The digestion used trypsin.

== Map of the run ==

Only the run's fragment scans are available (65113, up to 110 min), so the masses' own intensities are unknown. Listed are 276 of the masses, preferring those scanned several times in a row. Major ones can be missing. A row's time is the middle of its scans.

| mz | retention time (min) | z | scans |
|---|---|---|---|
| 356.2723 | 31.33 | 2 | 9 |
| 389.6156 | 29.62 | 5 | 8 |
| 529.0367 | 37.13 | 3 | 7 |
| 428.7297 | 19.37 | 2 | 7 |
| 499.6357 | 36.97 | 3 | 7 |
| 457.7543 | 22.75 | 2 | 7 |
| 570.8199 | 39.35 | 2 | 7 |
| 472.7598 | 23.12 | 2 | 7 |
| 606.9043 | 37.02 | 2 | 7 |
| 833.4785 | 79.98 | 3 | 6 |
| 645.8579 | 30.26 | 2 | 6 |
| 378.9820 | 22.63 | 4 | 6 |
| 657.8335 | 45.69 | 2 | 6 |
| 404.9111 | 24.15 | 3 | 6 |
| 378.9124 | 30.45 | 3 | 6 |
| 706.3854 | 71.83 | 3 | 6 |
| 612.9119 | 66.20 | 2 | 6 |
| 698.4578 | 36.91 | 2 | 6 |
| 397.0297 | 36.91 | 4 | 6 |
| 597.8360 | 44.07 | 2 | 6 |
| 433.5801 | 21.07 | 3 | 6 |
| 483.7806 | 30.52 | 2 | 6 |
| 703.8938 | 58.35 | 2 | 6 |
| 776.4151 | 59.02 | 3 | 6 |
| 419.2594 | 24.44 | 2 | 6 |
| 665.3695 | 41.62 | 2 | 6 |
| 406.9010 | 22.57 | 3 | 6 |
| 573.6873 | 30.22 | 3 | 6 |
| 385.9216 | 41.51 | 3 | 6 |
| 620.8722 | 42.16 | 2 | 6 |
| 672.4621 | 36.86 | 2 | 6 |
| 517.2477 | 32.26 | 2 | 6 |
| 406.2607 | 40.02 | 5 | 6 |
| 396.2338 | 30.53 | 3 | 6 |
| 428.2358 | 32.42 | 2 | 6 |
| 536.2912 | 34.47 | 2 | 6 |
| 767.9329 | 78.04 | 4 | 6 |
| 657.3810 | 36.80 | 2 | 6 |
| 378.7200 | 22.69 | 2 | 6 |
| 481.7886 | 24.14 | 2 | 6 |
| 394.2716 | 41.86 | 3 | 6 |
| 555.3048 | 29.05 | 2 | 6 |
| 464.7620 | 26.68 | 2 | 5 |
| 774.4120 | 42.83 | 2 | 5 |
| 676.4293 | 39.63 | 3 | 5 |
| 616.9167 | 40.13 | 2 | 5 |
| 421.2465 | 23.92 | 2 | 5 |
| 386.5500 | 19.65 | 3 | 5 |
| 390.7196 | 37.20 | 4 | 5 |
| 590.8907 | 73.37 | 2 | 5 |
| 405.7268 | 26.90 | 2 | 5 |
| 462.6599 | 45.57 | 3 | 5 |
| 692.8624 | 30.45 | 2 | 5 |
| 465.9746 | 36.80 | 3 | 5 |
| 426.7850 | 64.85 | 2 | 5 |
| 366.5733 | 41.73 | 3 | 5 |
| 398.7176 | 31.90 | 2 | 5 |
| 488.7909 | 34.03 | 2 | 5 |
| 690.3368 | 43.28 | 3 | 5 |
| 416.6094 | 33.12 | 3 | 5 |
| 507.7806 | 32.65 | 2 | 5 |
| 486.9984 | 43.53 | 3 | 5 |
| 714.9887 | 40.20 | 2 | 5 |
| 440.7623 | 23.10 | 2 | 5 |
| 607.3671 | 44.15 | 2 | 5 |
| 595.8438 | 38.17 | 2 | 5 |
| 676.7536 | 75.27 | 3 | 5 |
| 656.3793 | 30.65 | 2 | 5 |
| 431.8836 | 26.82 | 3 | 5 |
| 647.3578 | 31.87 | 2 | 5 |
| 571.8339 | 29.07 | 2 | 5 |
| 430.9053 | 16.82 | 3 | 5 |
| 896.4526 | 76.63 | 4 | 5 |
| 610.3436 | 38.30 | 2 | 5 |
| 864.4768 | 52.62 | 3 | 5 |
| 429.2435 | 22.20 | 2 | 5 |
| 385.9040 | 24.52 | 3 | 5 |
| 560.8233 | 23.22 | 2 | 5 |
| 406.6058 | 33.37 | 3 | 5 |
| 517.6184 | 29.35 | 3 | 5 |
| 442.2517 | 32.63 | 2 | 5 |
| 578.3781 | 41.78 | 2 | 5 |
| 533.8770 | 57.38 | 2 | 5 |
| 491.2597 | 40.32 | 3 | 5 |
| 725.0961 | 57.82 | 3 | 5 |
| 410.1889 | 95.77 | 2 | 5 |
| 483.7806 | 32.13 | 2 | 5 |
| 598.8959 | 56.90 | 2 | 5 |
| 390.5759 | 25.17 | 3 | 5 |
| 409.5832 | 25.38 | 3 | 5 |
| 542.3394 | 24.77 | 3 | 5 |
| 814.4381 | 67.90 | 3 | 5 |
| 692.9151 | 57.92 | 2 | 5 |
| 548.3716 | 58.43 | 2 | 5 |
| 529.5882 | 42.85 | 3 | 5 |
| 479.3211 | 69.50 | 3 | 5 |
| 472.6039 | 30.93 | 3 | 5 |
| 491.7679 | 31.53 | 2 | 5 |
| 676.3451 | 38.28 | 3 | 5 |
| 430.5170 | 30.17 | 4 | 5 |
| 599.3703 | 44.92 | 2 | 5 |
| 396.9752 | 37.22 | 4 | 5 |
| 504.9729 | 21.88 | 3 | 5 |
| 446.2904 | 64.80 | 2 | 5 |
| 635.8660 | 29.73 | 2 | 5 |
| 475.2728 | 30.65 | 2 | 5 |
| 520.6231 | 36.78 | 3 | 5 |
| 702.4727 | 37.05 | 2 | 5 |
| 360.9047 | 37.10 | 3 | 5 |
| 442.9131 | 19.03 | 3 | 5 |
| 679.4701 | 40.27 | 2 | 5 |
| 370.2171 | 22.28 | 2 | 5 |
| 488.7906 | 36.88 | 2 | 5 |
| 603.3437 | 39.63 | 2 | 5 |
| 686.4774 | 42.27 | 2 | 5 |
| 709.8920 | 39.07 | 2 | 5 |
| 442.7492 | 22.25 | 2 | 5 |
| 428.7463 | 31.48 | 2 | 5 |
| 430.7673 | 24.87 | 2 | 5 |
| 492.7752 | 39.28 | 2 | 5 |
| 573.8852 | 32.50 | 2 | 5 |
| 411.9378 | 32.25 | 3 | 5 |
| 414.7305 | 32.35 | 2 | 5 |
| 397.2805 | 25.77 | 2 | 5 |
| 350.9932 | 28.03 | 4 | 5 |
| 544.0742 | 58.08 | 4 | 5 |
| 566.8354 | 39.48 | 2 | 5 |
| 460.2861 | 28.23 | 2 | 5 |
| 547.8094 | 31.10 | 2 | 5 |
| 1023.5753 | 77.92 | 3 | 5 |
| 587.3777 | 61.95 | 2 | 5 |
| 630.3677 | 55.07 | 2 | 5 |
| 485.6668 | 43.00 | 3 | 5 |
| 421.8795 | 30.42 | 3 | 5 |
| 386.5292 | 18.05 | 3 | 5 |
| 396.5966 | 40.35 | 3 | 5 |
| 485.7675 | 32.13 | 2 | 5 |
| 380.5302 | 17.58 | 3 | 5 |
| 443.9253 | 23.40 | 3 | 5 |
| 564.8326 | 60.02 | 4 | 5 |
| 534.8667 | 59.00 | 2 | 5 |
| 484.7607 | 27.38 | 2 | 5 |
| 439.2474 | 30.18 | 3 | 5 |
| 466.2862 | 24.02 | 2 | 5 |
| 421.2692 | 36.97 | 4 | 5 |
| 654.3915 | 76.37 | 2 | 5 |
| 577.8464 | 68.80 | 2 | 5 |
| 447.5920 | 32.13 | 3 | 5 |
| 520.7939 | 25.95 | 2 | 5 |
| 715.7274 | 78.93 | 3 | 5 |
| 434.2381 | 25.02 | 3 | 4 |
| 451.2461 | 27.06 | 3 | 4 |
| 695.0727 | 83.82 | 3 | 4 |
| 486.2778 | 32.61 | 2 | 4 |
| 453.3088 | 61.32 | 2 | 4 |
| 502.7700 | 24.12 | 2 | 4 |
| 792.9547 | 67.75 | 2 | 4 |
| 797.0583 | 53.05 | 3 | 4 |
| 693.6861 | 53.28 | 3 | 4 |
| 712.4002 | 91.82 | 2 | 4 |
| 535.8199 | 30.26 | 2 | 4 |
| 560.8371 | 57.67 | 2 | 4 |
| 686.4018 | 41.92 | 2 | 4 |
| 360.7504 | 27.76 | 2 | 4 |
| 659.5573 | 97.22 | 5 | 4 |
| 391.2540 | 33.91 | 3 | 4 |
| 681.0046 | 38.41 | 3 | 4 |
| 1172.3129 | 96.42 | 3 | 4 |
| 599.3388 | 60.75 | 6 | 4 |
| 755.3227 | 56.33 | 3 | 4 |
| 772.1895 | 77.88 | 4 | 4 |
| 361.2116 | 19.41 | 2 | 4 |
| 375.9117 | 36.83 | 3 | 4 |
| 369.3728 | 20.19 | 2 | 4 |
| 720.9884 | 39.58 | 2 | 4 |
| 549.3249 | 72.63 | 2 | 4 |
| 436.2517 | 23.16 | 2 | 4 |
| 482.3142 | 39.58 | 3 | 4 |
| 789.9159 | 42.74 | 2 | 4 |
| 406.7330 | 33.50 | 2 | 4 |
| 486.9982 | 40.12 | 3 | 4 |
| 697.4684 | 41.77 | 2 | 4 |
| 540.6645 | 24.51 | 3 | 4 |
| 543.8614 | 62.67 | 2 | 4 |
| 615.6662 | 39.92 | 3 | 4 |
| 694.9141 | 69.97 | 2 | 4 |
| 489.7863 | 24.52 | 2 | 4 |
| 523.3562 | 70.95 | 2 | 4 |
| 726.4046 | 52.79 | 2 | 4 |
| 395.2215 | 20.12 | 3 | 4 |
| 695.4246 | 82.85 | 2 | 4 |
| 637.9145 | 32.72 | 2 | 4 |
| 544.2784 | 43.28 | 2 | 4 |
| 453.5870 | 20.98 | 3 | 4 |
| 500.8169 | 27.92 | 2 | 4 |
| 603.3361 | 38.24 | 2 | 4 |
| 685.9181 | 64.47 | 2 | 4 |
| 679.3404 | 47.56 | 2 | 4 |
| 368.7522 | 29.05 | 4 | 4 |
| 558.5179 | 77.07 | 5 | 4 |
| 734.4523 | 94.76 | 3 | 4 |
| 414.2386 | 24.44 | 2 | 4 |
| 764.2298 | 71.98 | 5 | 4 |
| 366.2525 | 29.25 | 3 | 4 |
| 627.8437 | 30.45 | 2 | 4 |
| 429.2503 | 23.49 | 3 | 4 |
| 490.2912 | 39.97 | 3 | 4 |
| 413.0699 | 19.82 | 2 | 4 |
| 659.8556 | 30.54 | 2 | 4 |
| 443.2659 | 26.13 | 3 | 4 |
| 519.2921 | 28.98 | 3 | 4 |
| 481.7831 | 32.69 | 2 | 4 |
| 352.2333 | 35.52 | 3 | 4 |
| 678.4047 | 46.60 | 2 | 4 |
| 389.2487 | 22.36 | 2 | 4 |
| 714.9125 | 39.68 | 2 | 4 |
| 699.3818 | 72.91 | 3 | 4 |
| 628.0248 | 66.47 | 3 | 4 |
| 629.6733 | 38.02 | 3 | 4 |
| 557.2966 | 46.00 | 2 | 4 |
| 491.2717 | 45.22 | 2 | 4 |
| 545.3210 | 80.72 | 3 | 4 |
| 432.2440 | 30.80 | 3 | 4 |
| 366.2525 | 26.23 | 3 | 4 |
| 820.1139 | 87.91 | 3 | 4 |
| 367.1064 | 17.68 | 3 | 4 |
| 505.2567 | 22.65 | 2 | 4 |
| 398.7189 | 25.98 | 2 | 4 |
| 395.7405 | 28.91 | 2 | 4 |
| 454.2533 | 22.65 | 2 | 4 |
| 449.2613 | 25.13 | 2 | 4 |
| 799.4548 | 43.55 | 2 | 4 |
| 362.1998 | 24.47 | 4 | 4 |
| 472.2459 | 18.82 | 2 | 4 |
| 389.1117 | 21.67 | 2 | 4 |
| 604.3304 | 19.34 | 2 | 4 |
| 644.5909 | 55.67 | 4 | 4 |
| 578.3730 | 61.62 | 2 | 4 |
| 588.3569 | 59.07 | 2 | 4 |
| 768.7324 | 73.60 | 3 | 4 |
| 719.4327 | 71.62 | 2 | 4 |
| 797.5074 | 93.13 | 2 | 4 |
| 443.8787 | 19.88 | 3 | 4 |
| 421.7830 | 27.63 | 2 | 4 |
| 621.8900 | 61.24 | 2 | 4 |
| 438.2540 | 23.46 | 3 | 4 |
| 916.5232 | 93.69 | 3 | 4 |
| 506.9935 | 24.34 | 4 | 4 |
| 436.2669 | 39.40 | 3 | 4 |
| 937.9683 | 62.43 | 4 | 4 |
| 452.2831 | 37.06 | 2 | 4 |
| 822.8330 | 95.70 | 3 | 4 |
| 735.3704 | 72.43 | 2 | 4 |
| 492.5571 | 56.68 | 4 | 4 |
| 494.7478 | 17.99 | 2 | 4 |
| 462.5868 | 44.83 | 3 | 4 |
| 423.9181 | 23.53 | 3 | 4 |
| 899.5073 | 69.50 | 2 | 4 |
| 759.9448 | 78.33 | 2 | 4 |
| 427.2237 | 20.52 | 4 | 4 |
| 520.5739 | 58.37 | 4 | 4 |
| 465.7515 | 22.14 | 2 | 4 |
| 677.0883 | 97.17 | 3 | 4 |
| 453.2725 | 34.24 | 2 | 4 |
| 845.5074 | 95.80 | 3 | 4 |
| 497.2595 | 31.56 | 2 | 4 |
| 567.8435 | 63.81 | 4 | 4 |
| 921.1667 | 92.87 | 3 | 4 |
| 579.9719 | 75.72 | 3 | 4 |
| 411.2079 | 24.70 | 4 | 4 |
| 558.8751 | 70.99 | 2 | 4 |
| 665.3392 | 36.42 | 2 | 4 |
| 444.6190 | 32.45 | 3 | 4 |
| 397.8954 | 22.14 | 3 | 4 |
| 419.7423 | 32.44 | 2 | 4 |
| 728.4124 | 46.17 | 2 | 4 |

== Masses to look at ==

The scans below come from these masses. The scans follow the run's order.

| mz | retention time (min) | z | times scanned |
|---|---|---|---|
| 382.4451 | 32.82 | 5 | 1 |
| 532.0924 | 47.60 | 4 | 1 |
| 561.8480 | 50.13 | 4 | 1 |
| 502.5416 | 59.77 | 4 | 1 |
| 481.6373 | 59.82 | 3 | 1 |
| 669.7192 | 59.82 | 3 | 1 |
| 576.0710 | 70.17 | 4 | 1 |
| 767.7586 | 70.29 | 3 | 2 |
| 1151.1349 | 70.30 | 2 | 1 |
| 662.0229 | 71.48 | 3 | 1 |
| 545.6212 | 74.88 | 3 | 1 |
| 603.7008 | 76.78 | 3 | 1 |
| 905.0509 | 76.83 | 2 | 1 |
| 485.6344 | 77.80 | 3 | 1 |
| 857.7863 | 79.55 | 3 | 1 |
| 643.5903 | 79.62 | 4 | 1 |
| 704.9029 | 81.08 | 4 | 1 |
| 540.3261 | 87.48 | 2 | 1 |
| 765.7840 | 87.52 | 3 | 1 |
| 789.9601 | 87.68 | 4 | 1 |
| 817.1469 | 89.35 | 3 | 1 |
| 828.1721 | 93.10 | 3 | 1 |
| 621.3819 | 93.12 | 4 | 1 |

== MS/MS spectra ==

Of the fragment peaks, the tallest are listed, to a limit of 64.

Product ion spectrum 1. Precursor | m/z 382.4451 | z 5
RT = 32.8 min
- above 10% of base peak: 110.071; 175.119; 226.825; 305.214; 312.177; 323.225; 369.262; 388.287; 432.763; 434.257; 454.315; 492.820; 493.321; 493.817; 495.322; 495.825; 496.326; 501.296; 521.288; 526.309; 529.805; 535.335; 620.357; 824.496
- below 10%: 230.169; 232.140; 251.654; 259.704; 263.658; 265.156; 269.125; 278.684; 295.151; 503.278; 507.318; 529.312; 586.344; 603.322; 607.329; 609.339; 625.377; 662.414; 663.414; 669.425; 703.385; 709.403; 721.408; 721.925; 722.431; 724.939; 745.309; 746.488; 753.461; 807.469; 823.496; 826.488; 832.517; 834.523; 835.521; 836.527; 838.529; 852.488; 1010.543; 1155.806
Fragment matches: 175.119 [y1 +R], 432.763 [y4 2+ +K[TMTpro]QE], 501.296 [y5 2+ +H], 529.805 [y6 2+ +G], 586.344 [y7 2+ +L], 369.262 [b1 2+ +[TMTpro]-K[TMTpro]], 454.315 [b3 2+ +LG], 521.288 [y6-NH3 2+], 110.071 [Imm-H], 305.214 [tag ion]
Sequence: [TMTpro]-K[TMTpro]LGHK[TMTpro]QER (0.75)
Probably mixed in: [TMTpro]-ESVTIHR, 3+, precursor 382.56. Ions: 312.177 [y2], 526.309 [y4], 620.357 [b3], 625.377 [y5], 721.408 [b4]

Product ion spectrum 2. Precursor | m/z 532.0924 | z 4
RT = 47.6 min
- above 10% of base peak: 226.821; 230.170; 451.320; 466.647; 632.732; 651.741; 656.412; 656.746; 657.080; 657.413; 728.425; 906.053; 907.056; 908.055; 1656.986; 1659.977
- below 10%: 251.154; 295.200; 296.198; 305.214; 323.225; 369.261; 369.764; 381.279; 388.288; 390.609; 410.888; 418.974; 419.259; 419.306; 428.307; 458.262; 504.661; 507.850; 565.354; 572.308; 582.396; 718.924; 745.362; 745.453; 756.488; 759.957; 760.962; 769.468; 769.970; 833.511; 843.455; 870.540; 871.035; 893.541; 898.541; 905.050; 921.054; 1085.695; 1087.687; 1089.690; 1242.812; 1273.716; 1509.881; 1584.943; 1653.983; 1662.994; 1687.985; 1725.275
Fragment matches: 451.320 [y1 +K[TMTpro]], 728.425 [y3 +NY], 843.455 [y4 +D], 369.261 [b1 2+ +[TMTpro]-K[TMTpro]], 390.609 [b2 3+ +K[TMTpro]], 428.307 [b3 3+ +I], 466.647 [b4 3+ +D], 756.488 [b5 2+ +N], 504.661 [b5 3+], 305.214 [tag ion]
Sequence: [TMTpro]-K[TMTpro]K[TMTpro]IDNYK[TMTpro] (0.85)

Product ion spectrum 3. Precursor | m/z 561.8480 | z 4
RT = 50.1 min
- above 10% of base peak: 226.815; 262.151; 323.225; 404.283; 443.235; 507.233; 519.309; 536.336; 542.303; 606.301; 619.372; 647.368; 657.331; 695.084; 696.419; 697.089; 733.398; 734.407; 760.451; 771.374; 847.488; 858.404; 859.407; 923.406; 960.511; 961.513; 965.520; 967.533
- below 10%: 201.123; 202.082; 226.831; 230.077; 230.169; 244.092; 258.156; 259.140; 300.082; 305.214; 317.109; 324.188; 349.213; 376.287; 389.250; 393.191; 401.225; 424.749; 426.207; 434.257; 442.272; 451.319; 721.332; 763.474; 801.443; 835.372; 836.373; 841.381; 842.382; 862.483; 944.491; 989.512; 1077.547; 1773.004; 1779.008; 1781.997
Fragment matches: -
Sequence: no peptide assigned

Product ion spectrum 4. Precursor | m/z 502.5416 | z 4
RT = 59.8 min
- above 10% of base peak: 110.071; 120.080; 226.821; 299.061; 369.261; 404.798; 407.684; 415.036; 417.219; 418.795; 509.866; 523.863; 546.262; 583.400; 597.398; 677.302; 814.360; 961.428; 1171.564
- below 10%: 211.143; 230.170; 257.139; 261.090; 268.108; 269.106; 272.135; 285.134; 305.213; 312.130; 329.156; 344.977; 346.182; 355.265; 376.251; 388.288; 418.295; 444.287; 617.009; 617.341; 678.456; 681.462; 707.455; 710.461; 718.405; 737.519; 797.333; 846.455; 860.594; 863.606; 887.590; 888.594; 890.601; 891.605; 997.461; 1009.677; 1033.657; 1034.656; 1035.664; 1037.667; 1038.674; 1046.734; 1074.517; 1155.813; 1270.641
Fragment matches: 346.182 [y3 +GNR], 417.219 [y4 +A], 546.262 [y5 +E], 677.302 [y6 +M], 814.360 [y7 +H], 407.684 [y7 2+], 961.428 [y8 +F], 1074.517 [y9 +I], 1171.564 [y10 +P], 1270.641 [y11 +V], 737.519 [b1 +[TMTpro]-K[TMTpro]], 369.261 [b1 2+], 418.795 [b2 2+ +V], 523.863 [b4 2+ +PI], 597.398 [b5 2+ +F], 444.287 [b6 3+ +H], 272.135 [y2-NH3], 329.156 [y3-NH3], 797.333 [y7-NH3], 211.143 [PI internal], 257.139 [FH-CO internal], 261.090 [ME internal], 269.106 [HM internal], 285.134 [FH internal], 110.071 [Imm-H], 120.080 [Imm-F], 305.213 [tag ion]
Sequence: [TMTpro]-K[TMTpro]VPIFHMEAGNR (0.99)

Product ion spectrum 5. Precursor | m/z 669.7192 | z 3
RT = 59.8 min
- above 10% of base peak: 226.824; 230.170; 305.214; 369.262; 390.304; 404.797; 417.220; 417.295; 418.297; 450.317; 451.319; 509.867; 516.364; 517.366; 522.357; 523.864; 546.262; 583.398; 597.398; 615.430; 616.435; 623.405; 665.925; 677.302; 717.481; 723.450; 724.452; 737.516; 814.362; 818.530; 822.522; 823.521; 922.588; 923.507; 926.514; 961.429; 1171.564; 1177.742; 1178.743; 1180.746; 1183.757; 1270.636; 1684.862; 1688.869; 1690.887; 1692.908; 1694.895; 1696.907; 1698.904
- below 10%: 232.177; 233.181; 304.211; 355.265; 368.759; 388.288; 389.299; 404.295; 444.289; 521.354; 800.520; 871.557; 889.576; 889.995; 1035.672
The same neutral mass as scan 4, at another charge and at about the same time. The peaks in common include that scan's b5 2+, y4, y5, y6, y7, y8, y10 and y11.
Fragment matches: 417.220 [y4], 546.262 [y5 +E], 677.302 [y6 +M], 814.362 [y7 +H], 961.429 [y8 +F], 1171.564 [y10 +PI], 1270.636 [y11 +V], 737.516 [b1 +[TMTpro]-K[TMTpro]], 369.262 [b1 2+], 523.864 [b4 2+ +VPI], 597.398 [b5 2+ +F], 665.925 [b6 2+ +H], 305.214 [tag ion]
Sequence: [TMTpro]-K[TMTpro]VPIFHMEAGNR (0.99)
Probably mixed in: [TMTpro]-LVVTTAK[TMTpro], 2+, precursor 670.44. Ions: 451.319 [y1], 517.366 [b2], 522.357 [y2], 616.435 [b3], 623.405 [y3], 717.481 [b4], 724.452 [y4], 818.530 [b5], 823.521 [y5], 922.588 [y6]

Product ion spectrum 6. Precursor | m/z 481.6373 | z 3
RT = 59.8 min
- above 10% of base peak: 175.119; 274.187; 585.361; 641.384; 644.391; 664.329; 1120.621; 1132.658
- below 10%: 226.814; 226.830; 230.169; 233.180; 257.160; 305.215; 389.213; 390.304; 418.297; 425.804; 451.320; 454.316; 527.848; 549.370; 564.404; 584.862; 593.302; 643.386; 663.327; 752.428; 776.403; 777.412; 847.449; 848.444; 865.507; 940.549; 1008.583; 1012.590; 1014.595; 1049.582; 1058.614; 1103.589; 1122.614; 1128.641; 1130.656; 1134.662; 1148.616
Fragment matches: 175.119 [y1 +R], 274.187 [y2 +V], 389.213 [y3 +D], 593.302 [y5 +GF], 418.297 [b1 +[TMTpro]-L], 425.804 [b2 2+ +K[TMTpro]], 454.316 [b3 2+ +G], 527.848 [b4 2+ +F], 585.361 [b5 2+ +D], 257.160 [y2-NH3], 1008.583 [y6-NH3], 390.304 [a1], 752.428 [K[TMTpro]GFD internal], 305.215 [tag ion]
Sequence: [TMTpro]-LK[TMTpro]GFDVR (0.99)

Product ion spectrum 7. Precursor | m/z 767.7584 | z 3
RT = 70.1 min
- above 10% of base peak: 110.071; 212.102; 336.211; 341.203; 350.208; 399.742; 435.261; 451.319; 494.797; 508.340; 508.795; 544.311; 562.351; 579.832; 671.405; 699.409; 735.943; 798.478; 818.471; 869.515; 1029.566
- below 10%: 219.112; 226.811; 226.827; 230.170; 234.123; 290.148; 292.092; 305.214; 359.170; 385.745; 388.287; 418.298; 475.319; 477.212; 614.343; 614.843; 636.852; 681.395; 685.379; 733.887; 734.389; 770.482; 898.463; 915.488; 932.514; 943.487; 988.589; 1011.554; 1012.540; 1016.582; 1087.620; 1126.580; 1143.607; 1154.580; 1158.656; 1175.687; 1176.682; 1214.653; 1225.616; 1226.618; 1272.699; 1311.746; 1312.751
Fragment matches: 451.319 [y1 +K[TMTpro]], 508.340 [y2 +G], 671.405 [y3 +Y], 818.471 [y4 +F], 932.514 [y5 +N], 1029.566 [y6 +P], 1143.607 [y7 +N], 1214.653 [y8 +A], 418.298 [b1 +[TMTpro]-L], 475.319 [b2 +G], 562.351 [b3 +S], 699.409 [b4 +H], 350.208 [b4 2+], 798.478 [b5 +V], 399.742 [b5 2+], 869.515 [b6 +A], 435.261 [b6 2+], 1016.582 [b7 +F], 508.795 [b7 2+], 1087.620 [b8 +A], 544.311 [b8 2+], 1158.656 [b9 +A], 579.832 [b9 2+], 1272.699 [b10 +N], 636.852 [b10 2+], 685.379 [b11 2+ +P], 915.488 [y5-NH3], 1012.540 [y6-NH3], 1126.580 [y7-NH3], 681.395 [b4-H2O], 341.203 [b4-H2O 2+], 733.887 [b12-NH3 2+], 770.482 [a5], 988.589 [a7], 212.102 [NP internal], 219.112 [AF internal], 290.148 [AFA internal], 359.170 [PNF internal], 110.071 [Imm-H], 305.214 [tag ion], 734.389 [b12-NH3 2+ isotope]
Sequence: [TMTpro]-LGSHVAFAANPNFYGK[TMTpro] (0.99)

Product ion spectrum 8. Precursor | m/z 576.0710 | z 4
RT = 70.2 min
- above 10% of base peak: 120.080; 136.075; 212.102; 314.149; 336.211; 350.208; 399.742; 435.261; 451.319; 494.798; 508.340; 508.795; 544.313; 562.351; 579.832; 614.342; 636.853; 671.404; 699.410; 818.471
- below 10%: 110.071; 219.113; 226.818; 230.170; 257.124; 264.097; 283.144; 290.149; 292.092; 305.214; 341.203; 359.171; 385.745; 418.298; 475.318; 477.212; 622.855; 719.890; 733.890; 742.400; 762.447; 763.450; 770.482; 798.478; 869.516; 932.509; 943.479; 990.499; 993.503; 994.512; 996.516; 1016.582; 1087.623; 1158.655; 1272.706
The same neutral mass as scan 7, in a different charge state and at about the same time. Shared peaks include that scan's b9 2+, b10, b10 2+, y1, y2, y3, y4 and y5.
Fragment matches: 451.319 [y1 +K[TMTpro]], 508.340 [y2 +G], 671.404 [y3 +Y], 818.471 [y4 +F], 932.509 [y5 +N], 418.298 [b1 +[TMTpro]-L], 475.318 [b2 +G], 562.351 [b3 +S], 699.410 [b4 +H], 350.208 [b4 2+], 798.478 [b5 +V], 399.742 [b5 2+], 869.516 [b6 +A], 435.261 [b6 2+], 1016.582 [b7 +F], 508.795 [b7 2+], 1087.623 [b8 +A], 544.313 [b8 2+], 1158.655 [b9 +A], 579.832 [b9 2+], 1272.706 [b10 +N], 636.853 [b10 2+], 742.400 [b12 2+ +PN], 341.203 [b4-H2O 2+], 733.890 [b12-NH3 2+], 770.482 [a5], 212.102 [NP internal], 219.113 [AF internal], 257.124 [AAN internal], 290.149 [AFA internal], 359.171 [PNF internal], 110.071 [Imm-H], 120.080 [Imm-F], 136.075 [Imm-Y], 305.214 [tag ion]
Sequence: [TMTpro]-LGSHVAFAANPNFYGK[TMTpro] (0.99)

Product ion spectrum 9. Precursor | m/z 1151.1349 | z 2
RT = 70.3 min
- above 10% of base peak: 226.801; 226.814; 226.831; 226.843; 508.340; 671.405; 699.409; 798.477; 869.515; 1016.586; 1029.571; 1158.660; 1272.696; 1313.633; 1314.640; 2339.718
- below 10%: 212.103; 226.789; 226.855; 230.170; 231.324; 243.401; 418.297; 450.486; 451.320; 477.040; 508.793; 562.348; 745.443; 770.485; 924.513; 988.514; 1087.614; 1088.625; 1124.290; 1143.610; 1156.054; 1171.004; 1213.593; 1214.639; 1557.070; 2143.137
The same neutral mass as scan 8, in a different charge state and at about the same time. Recurring here: that scan's b6, b7, b8, b9, b10, y1, y2 and y3.
Fragment matches: 451.320 [y1 +K[TMTpro]], 508.340 [y2 +G], 671.405 [y3 +Y], 1029.571 [y6 +PNF], 1143.610 [y7 +N], 1214.639 [y8 +A], 418.297 [b1 +[TMTpro]-L], 562.348 [b3 +GS], 699.409 [b4 +H], 798.477 [b5 +V], 869.515 [b6 +A], 1016.586 [b7 +F], 1087.614 [b8 +A], 1158.660 [b9 +A], 1272.696 [b10 +N], 770.485 [a5], 1088.625 [b8 isotope]
Sequence: [TMTpro]-LGSHVAFAANPNFYGK[TMTpro] (0.99)

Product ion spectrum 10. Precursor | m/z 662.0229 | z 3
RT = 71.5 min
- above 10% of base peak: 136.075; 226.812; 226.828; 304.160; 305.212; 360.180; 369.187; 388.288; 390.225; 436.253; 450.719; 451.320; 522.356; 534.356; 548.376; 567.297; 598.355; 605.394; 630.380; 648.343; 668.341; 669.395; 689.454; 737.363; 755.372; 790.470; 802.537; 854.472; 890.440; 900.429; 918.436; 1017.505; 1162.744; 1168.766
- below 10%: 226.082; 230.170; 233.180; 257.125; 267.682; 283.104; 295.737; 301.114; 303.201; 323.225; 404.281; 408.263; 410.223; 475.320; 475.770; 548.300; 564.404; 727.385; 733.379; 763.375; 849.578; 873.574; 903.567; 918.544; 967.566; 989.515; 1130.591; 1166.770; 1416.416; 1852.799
Fragment matches: 451.320 [y1 +K[TMTpro]], 598.355 [y2 +M[Oxidation]], 669.395 [y3 +A], 854.472 [y5 +GQ], 967.566 [y6 +I], 436.253 [b1 +[TMTpro]-M], 567.297 [b2 +M], 668.341 [b3 +T], 755.372 [b4 +S], 918.436 [b5 +Y], 1017.505 [b6 +V], 1130.591 [b7 +I], 534.356 [y2-CH4SO], 605.394 [y3-CH4SO], 790.470 [y5-CH4SO], 475.770 [y6-NH3 2+], 737.363 [b4-H2O], 900.429 [b5-H2O], 408.263 [a1], 890.440 [a5], 989.515 [a6], 257.125 [GQA internal], 136.075 [Imm-Y], 305.212 [tag ion]
Sequence: [TMTpro]-MMTSYVIGQAM[Oxidation]K[TMTpro] (0.99)

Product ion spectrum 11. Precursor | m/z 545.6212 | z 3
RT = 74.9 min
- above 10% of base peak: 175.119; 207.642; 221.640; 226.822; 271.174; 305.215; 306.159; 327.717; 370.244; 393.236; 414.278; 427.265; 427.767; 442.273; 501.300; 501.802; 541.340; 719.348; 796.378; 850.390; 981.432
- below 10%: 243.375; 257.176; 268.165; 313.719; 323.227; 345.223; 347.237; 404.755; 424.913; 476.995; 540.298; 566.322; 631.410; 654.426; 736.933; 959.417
Fragment matches: 175.119 [y1 +R], 306.159 [y2 +M], 719.348 [y6], 850.390 [y7 +M], 981.432 [y8 +M], 442.273 [b1 +[TMTpro]-H], 221.640 [b1 2+], 541.340 [b2 +V], 271.174 [b2 2+], 654.426 [b3 +L], 327.717 [b3 2+], 393.236 [b4 2+ +M], 414.278 [a1], 305.215 [tag ion]
Sequence: [TMTpro]-HVLMMALNDMR (0.99)

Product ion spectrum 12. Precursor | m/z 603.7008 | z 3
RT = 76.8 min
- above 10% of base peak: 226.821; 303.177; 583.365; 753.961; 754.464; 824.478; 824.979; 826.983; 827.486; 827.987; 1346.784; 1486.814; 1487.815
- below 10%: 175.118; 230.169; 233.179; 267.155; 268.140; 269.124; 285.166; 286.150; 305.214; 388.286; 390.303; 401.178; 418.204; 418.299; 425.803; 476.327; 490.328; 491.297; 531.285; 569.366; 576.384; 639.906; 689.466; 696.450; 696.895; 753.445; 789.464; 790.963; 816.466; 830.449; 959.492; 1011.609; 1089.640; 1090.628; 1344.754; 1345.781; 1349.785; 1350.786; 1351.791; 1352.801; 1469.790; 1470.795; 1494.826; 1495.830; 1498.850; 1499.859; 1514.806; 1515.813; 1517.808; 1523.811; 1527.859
Fragment matches: 175.118 [y1 +R], 303.177 [y2 +Q], 418.204 [y3 +D], 531.285 [y4 +L], 830.449 [y6 +WI], 959.492 [y7 +E], 418.299 [b1 +[TMTpro]-I], 425.803 [b2 2+ +K[TMTpro]], 490.328 [b3 2+ +E], 583.365 [b4 2+ +W], 639.906 [b5 2+ +I], 696.450 [b6 2+ +L], 753.961 [b7 2+ +D], 285.166 [y2-H2O], 286.150 [y2-NH3], 401.178 [y3-NH3], 390.303 [a1], 305.214 [tag ion], 754.464 [b7 2+ isotope]
Sequence: [TMTpro]-IK[TMTpro]EWILDQR (0.99)

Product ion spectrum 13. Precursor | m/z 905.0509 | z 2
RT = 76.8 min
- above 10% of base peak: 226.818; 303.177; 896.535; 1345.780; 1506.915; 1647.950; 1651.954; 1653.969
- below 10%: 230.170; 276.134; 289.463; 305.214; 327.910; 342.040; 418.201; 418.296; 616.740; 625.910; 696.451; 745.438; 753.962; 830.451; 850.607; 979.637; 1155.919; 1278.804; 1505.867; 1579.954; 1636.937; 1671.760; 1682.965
Same neutral mass as scan 12, in a different charge state and at about the same time. The peaks in common include that scan's b1, b6 2+, b7 2+, y2, y3 and y6.
Fragment matches: 303.177 [y2 +QR], 418.201 [y3 +D], 830.451 [y6 +WIL], 418.296 [b1 +[TMTpro]-I], 850.607 [b2 +K[TMTpro]], 979.637 [b3 +E], 1278.804 [b5 +WI], 696.451 [b6 2+ +L], 1506.915 [b7 +D], 753.962 [b7 2+], 745.438 [b7-NH3 2+], 896.535 [p-NH3 2+], 305.214 [tag ion]
Sequence: [TMTpro]-IK[TMTpro]EWILDQR (0.95)

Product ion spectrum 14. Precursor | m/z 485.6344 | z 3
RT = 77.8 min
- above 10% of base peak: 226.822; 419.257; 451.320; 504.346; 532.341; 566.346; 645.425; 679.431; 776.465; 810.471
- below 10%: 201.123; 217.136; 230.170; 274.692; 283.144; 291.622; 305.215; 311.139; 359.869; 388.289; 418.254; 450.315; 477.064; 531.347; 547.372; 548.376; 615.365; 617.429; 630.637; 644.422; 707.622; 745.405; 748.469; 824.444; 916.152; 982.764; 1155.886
Fragment matches: 451.320 [y1 +K[TMTpro]], 566.346 [y2 +D], 679.431 [y3 +L], 810.471 [y4 +M], 419.257 [b1 +[TMTpro]-N], 532.341 [b2 +L], 645.425 [b3 +L], 776.465 [b4 +M], 504.346 [a2], 617.429 [a3], 748.469 [a4], 305.215 [tag ion]
Sequence: [TMTpro]-NLLMLDK[TMTpro] (0.99)

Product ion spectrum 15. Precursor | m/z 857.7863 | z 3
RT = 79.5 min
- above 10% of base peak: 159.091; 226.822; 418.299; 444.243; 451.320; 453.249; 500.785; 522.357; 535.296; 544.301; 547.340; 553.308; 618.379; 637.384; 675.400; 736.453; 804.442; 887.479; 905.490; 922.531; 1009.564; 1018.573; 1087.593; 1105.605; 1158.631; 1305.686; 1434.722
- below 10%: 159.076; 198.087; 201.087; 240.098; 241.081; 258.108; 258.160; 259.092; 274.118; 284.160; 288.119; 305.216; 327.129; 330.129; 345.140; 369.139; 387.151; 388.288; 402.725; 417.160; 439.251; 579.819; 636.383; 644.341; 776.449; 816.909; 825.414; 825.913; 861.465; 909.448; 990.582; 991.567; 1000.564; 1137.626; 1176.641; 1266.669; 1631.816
Fragment matches: 451.320 [y1 +K[TMTpro]], 522.357 [y2 +A], 637.384 [y3 +D], 736.453 [y4 +V], 922.531 [y5 +W], 1009.564 [y6 +S], 1137.626 [y7 +Q], 1266.669 [y8 +E], 418.299 [b1 +[TMTpro]-L], 547.340 [b2 +E], 618.379 [b3 +A], 675.400 [b4 +G], 804.442 [b5 +E], 905.490 [b6 +T], 1018.573 [b7 +L], 1105.605 [b8 +S], 1176.641 [b9 +A], 1305.686 [b10 +E], 1434.722 [b11 +E], 825.414 [y12-NH3 2+], 887.479 [b6-H2O], 1000.564 [b7-H2O], 1087.593 [b8-H2O], 1158.631 [b9-H2O], 1631.816 [b13-H2O], 776.449 [a5], 990.582 [a7], 159.076 [SA internal], 201.087 [EA internal], 240.098 [EQ-H2O internal], 241.081 [EE-H2O internal], 258.108 [EQ internal], 259.092 [EE internal], 274.118 [SW internal], 288.119 [GET internal], 327.129 [EQS-H2O internal], 330.129 [AEE internal], 345.140 [EQS internal], 369.139 [EEQ-H2O internal], 387.151 [EEQ internal], 417.160 [SAEE internal], 159.091 [Imm-W], 305.216 [tag ion], 825.913 [y12-NH3 2+ isotope]
Sequence: [TMTpro]-LEAGETLSAEEQSWVDAK[TMTpro] (0.99)

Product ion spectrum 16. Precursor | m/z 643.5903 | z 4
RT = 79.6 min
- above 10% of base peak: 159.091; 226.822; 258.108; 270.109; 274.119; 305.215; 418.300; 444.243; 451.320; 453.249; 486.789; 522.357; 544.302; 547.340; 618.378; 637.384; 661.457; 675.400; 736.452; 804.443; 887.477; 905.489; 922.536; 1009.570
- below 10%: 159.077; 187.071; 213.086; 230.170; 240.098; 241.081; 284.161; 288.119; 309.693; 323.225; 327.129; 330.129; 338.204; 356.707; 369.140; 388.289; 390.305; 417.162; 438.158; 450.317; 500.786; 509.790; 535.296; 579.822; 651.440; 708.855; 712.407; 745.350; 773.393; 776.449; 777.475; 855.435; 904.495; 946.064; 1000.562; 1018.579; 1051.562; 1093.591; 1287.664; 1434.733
The same neutral mass as scan 15, at another charge and at about the same time. The peaks in common include that scan's b7, b11, y1, y2, y3, y4, y5 and y6.
Fragment matches: 451.320 [y1 +K[TMTpro]], 522.357 [y2 +A], 637.384 [y3 +D], 736.452 [y4 +V], 922.536 [y5 +W], 1009.570 [y6 +S], 418.300 [b1 +[TMTpro]-L], 547.340 [b2 +E], 618.378 [b3 +A], 675.400 [b4 +G], 804.443 [b5 +E], 905.489 [b6 +T], 1018.579 [b7 +L], 1434.733 [b11], 887.477 [b6-H2O], 1000.562 [b7-H2O], 1287.664 [b10-H2O], 390.305 [a1], 776.449 [a5], 159.077 [SA internal], 187.071 [GE internal], 240.098 [EQ-H2O internal], 258.108 [EQ internal], 270.109 [GET-H2O internal], 274.119 [SW internal], 288.119 [GET internal], 330.129 [AEE internal], 417.162 [SAEE internal], 159.091 [Imm-W], 305.215 [tag ion]
Sequence: [TMTpro]-LEAGETLSAEEQSWVDAK[TMTpro] (0.98)

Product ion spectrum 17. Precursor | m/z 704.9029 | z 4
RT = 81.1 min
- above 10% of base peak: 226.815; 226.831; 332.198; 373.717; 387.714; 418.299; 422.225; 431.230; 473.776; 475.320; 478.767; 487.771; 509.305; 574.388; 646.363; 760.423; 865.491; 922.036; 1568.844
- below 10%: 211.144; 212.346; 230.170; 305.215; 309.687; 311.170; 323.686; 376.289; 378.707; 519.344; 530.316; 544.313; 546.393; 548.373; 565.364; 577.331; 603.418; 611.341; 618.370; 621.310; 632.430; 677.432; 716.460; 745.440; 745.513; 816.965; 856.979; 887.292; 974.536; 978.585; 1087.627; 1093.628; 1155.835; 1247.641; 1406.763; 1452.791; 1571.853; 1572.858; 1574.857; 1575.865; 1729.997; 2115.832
Fragment matches: 978.585 [y5], 1093.628 [y6 +D], 611.341 [y7 2+ +Q], 1406.763 [y9 +NA], 760.423 [y10 2+ +L], 816.965 [y11 2+ +L], 1729.997 [y12 +P], 865.491 [y12 2+], 577.331 [y12 3+], 922.036 [y13 2+ +I], 509.305 [b2 +[TMTpro]-FG], 646.363 [b3 +H], 323.686 [b3 2+], 387.714 [b4 2+ +Q], 431.230 [b5 2+ +S], 974.536 [b6 +L], 487.771 [b6 2+], 1087.627 [b7 +I], 544.313 [b7 2+], 856.979 [y12-NH3 2+], 378.707 [b4-H2O 2+], 422.225 [b5-H2O 2+], 478.767 [b6-H2O 2+], 618.370 [a3], 211.144 [IP internal], 305.215 [tag ion]
Sequence: [TMTpro]-FGHQSLIPLLNAQDELREK[TMTpro] (0.50); or [TMTpro]-FGHQSIIPLLNAQDELREK[TMTpro] (0.50)

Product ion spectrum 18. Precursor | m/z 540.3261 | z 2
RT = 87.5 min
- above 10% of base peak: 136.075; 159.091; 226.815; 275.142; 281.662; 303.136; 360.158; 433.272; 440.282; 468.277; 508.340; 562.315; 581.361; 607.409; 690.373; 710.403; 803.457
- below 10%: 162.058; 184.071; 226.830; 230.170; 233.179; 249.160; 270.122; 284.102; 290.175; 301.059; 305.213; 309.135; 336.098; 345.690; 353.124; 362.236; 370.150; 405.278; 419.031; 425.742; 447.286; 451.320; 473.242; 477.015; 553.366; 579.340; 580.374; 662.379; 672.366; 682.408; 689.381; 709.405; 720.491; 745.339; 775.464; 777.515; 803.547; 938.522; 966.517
Fragment matches: 451.320 [y1 +K[TMTpro]], 508.340 [y2 +G], 607.409 [y3 +V], 720.491 [y4 +L], 777.515 [y5 +G], 303.136 [b2 +[Acetyl]-M[Oxidation]I], 360.158 [b3 +G], 473.242 [b4 +L], 162.058 [a1], 275.142 [a2], 305.213 [tag ion]
Sequence: [Acetyl]-M[Oxidation]IGLVGK[TMTpro] (0.99)

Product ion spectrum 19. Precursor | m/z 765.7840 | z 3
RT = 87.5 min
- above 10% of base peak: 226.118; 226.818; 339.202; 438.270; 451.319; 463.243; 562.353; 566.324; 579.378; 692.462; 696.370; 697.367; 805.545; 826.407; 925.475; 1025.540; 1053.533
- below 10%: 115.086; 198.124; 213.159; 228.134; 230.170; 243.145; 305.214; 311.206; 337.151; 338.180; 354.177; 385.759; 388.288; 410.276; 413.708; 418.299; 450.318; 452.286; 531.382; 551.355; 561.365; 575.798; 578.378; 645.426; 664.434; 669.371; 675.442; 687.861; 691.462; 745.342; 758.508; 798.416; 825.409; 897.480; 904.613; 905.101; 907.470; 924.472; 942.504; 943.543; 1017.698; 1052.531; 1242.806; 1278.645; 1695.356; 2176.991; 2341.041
Fragment matches: 451.319 [y1 +K[TMTpro]], 579.378 [y2 +Q], 692.462 [y3 +L], 805.545 [y4 +L], 904.613 [y5 +V], 1017.698 [y6 +L], 1242.806 [y8 +PQ], 452.286 [b1 +[TMTpro]-F], 566.324 [b2 +N], 697.367 [b3 +M], 826.407 [b4 +E], 925.475 [b5 +V], 1053.533 [b6 +Q], 1278.645 [b8 +PQ], 561.365 [y2-H2O], 562.353 [y2-NH3], 907.470 [b5-H2O], 669.371 [a3], 798.416 [a4], 897.480 [a5], 1025.540 [a6], 198.124 [QP-CO internal], 213.159 [LV internal], 226.118 [QP internal], 228.134 [VQ internal], 339.202 [PQL internal], 354.177 [QPQ internal], 438.270 [PQLV internal], 551.355 [PQLVL internal], 664.434 [PQLVLL internal], 305.214 [tag ion]
Sequence: [TMTpro]-FNMEVQPQLVLLQK[TMTpro] (0.99)

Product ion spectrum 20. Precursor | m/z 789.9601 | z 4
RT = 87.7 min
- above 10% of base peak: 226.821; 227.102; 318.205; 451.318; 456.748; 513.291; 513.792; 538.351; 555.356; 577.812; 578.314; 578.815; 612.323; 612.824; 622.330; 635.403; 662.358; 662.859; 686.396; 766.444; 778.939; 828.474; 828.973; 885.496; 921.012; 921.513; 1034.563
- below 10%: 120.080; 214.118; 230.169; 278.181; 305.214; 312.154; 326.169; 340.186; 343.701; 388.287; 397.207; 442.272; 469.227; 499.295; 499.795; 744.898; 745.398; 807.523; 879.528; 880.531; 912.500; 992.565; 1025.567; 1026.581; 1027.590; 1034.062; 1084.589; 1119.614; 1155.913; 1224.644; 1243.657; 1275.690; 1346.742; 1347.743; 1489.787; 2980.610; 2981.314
Fragment matches: 451.318 [y1 +K[TMTpro]], 538.351 [y2 +S], 807.523 [y5 +LGV], 1275.690 [b10], 1346.742 [b11 +A], 778.939 [b13 2+ +PI], 828.474 [b14 2+ +V], 885.496 [b15 2+ +N], 921.012 [b16 2+ +A], 1034.062 [b18 2+ +PE], 912.500 [b16-NH3 2+], 120.080 [Imm-F], 305.214 [tag ion], 828.973 [b14 2+ isotope], 921.513 [b16 2+ isotope], 1034.563 [b18 2+ isotope], 1347.743 [b11 isotope]
Sequence: [TMTpro]-SIGGLGTTHFAPIVNAPEVAILGVSK[TMTpro] (0.90)

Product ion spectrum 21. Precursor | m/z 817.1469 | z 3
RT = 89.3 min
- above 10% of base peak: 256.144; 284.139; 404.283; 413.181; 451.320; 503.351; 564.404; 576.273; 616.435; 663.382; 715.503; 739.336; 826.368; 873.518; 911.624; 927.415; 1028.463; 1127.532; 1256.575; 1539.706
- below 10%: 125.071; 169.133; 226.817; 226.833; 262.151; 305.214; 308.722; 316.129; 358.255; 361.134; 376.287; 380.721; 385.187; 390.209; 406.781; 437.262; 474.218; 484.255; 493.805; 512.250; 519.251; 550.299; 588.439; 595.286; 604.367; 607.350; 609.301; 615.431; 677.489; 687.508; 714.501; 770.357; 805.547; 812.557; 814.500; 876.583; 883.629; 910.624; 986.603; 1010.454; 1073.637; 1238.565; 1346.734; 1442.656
Fragment matches: 451.320 [y1 +K[TMTpro]], 564.404 [y2 +L], 677.489 [y3 +L], 805.547 [y4 +Q], 876.583 [y5 +A], 550.299 [b2 +[TMTpro]-MN], 663.382 [b3 +L], 873.518 [b5 +PI], 986.603 [b6 +L], 1073.637 [b7 +S], 1346.734 [b10 +SAD], 305.214 [tag ion]
Sequence: [TMTpro]-MNLPILSSADVQAQLLK[TMTpro] (0.90)

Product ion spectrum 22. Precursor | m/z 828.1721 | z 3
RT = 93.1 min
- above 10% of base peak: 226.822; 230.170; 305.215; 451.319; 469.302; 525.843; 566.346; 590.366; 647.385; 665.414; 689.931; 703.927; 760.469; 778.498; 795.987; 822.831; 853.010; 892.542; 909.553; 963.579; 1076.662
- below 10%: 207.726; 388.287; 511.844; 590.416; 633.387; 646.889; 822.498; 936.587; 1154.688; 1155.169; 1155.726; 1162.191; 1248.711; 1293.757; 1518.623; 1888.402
Fragment matches: 451.319 [y1 +K[TMTpro]], 566.346 [y2 +D], 665.414 [y3 +V], 778.498 [y4 +L], 892.542 [y5 +N], 963.579 [y6 +A], 1076.662 [y7 +I], 469.302 [b3 2+ +[TMTpro]-AK[TMTpro]E], 525.843 [b4 2+ +I], 590.366 [b5 2+ +E], 1293.757 [b6 +N], 647.385 [b6 2+], 703.927 [b7 2+ +I], 760.469 [b8 2+ +I], 795.987 [b9 2+ +A], 853.010 [b10 2+ +N], 909.553 [b11 2+ +L], 822.498 [p-NH3 3+], 305.215 [tag ion], 822.831 [p-NH3 3+ isotope]
Sequence: [TMTpro]-AK[TMTpro]EIENIIANLVDK[TMTpro] (0.99)

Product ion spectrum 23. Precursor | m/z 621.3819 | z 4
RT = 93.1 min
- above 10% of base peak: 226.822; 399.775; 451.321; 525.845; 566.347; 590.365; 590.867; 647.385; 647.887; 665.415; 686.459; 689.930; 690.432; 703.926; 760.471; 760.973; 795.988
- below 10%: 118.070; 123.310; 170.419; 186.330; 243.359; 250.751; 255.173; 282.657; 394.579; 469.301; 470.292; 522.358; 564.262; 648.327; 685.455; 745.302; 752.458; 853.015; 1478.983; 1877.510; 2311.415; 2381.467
The same neutral mass as scan 22, at another charge and at about the same time. Recurring here: that scan's b6 2+, b7 2+, b8 2+, b9 2+, b10 2+, y1, y2 and y3.
Fragment matches: 451.321 [y1 +K[TMTpro]], 566.347 [y2 +D], 665.415 [y3 +V], 469.301 [b3 2+ +[TMTpro]-AK[TMTpro]E], 525.845 [b4 2+ +I], 590.365 [b5 2+ +E], 647.385 [b6 2+ +N], 703.926 [b7 2+ +I], 760.471 [b8 2+ +I], 795.988 [b9 2+ +A], 853.015 [b10 2+ +N], 647.887 [b6 2+ isotope]
Sequence: [TMTpro]-AK[TMTpro]EIENIIANLVDK[TMTpro] (0.99)

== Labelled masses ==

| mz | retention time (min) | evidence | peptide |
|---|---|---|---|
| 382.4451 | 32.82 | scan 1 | [TMTpro]-K[TMTpro]LGHK[TMTpro]QER (uncertain) |
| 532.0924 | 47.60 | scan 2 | [TMTpro]-K[TMTpro]K[TMTpro]IDNYK[TMTpro] |
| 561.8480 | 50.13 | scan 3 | unknown |
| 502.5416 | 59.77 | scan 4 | [TMTpro]-K[TMTpro]VPIFHMEAGNR |
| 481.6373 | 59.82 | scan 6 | [TMTpro]-LK[TMTpro]GFDVR |
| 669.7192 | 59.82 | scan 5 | [TMTpro]-K[TMTpro]VPIFHMEAGNR |
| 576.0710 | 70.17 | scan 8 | [TMTpro]-LGSHVAFAANPNFYGK[TMTpro] |
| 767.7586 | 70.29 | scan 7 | [TMTpro]-LGSHVAFAANPNFYGK[TMTpro] |
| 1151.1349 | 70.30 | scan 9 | [TMTpro]-LGSHVAFAANPNFYGK[TMTpro] |
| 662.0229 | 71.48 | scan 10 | [TMTpro]-MMTSYVIGQAM[Oxidation]K[TMTpro] |
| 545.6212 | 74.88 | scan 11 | [TMTpro]-HVLMMALNDMR |
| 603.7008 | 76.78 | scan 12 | [TMTpro]-IK[TMTpro]EWILDQR |
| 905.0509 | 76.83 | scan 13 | [TMTpro]-IK[TMTpro]EWILDQR |
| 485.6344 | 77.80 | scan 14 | [TMTpro]-NLLMLDK[TMTpro] |
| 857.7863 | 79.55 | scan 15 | [TMTpro]-LEAGETLSAEEQSWVDAK[TMTpro] |
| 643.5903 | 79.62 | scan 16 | [TMTpro]-LEAGETLSAEEQSWVDAK[TMTpro] |
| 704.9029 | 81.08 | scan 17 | [TMTpro]-FGHQSLIPLLNAQDELREK[TMTpro] (I or L uncertain) |
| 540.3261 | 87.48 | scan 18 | [Acetyl]-M[Oxidation]IGLVGK[TMTpro] |
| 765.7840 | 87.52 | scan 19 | [TMTpro]-FNMEVQPQLVLLQK[TMTpro] |
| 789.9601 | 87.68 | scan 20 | [TMTpro]-SIGGLGTTHFAPIVNAPEVAILGVSK[TMTpro] |
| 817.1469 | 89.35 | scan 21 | [TMTpro]-MNLPILSSADVQAQLLK[TMTpro] |
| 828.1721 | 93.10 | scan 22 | [TMTpro]-AK[TMTpro]EIENIIANLVDK[TMTpro] |
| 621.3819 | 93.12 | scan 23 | [TMTpro]-AK[TMTpro]EIENIIANLVDK[TMTpro] |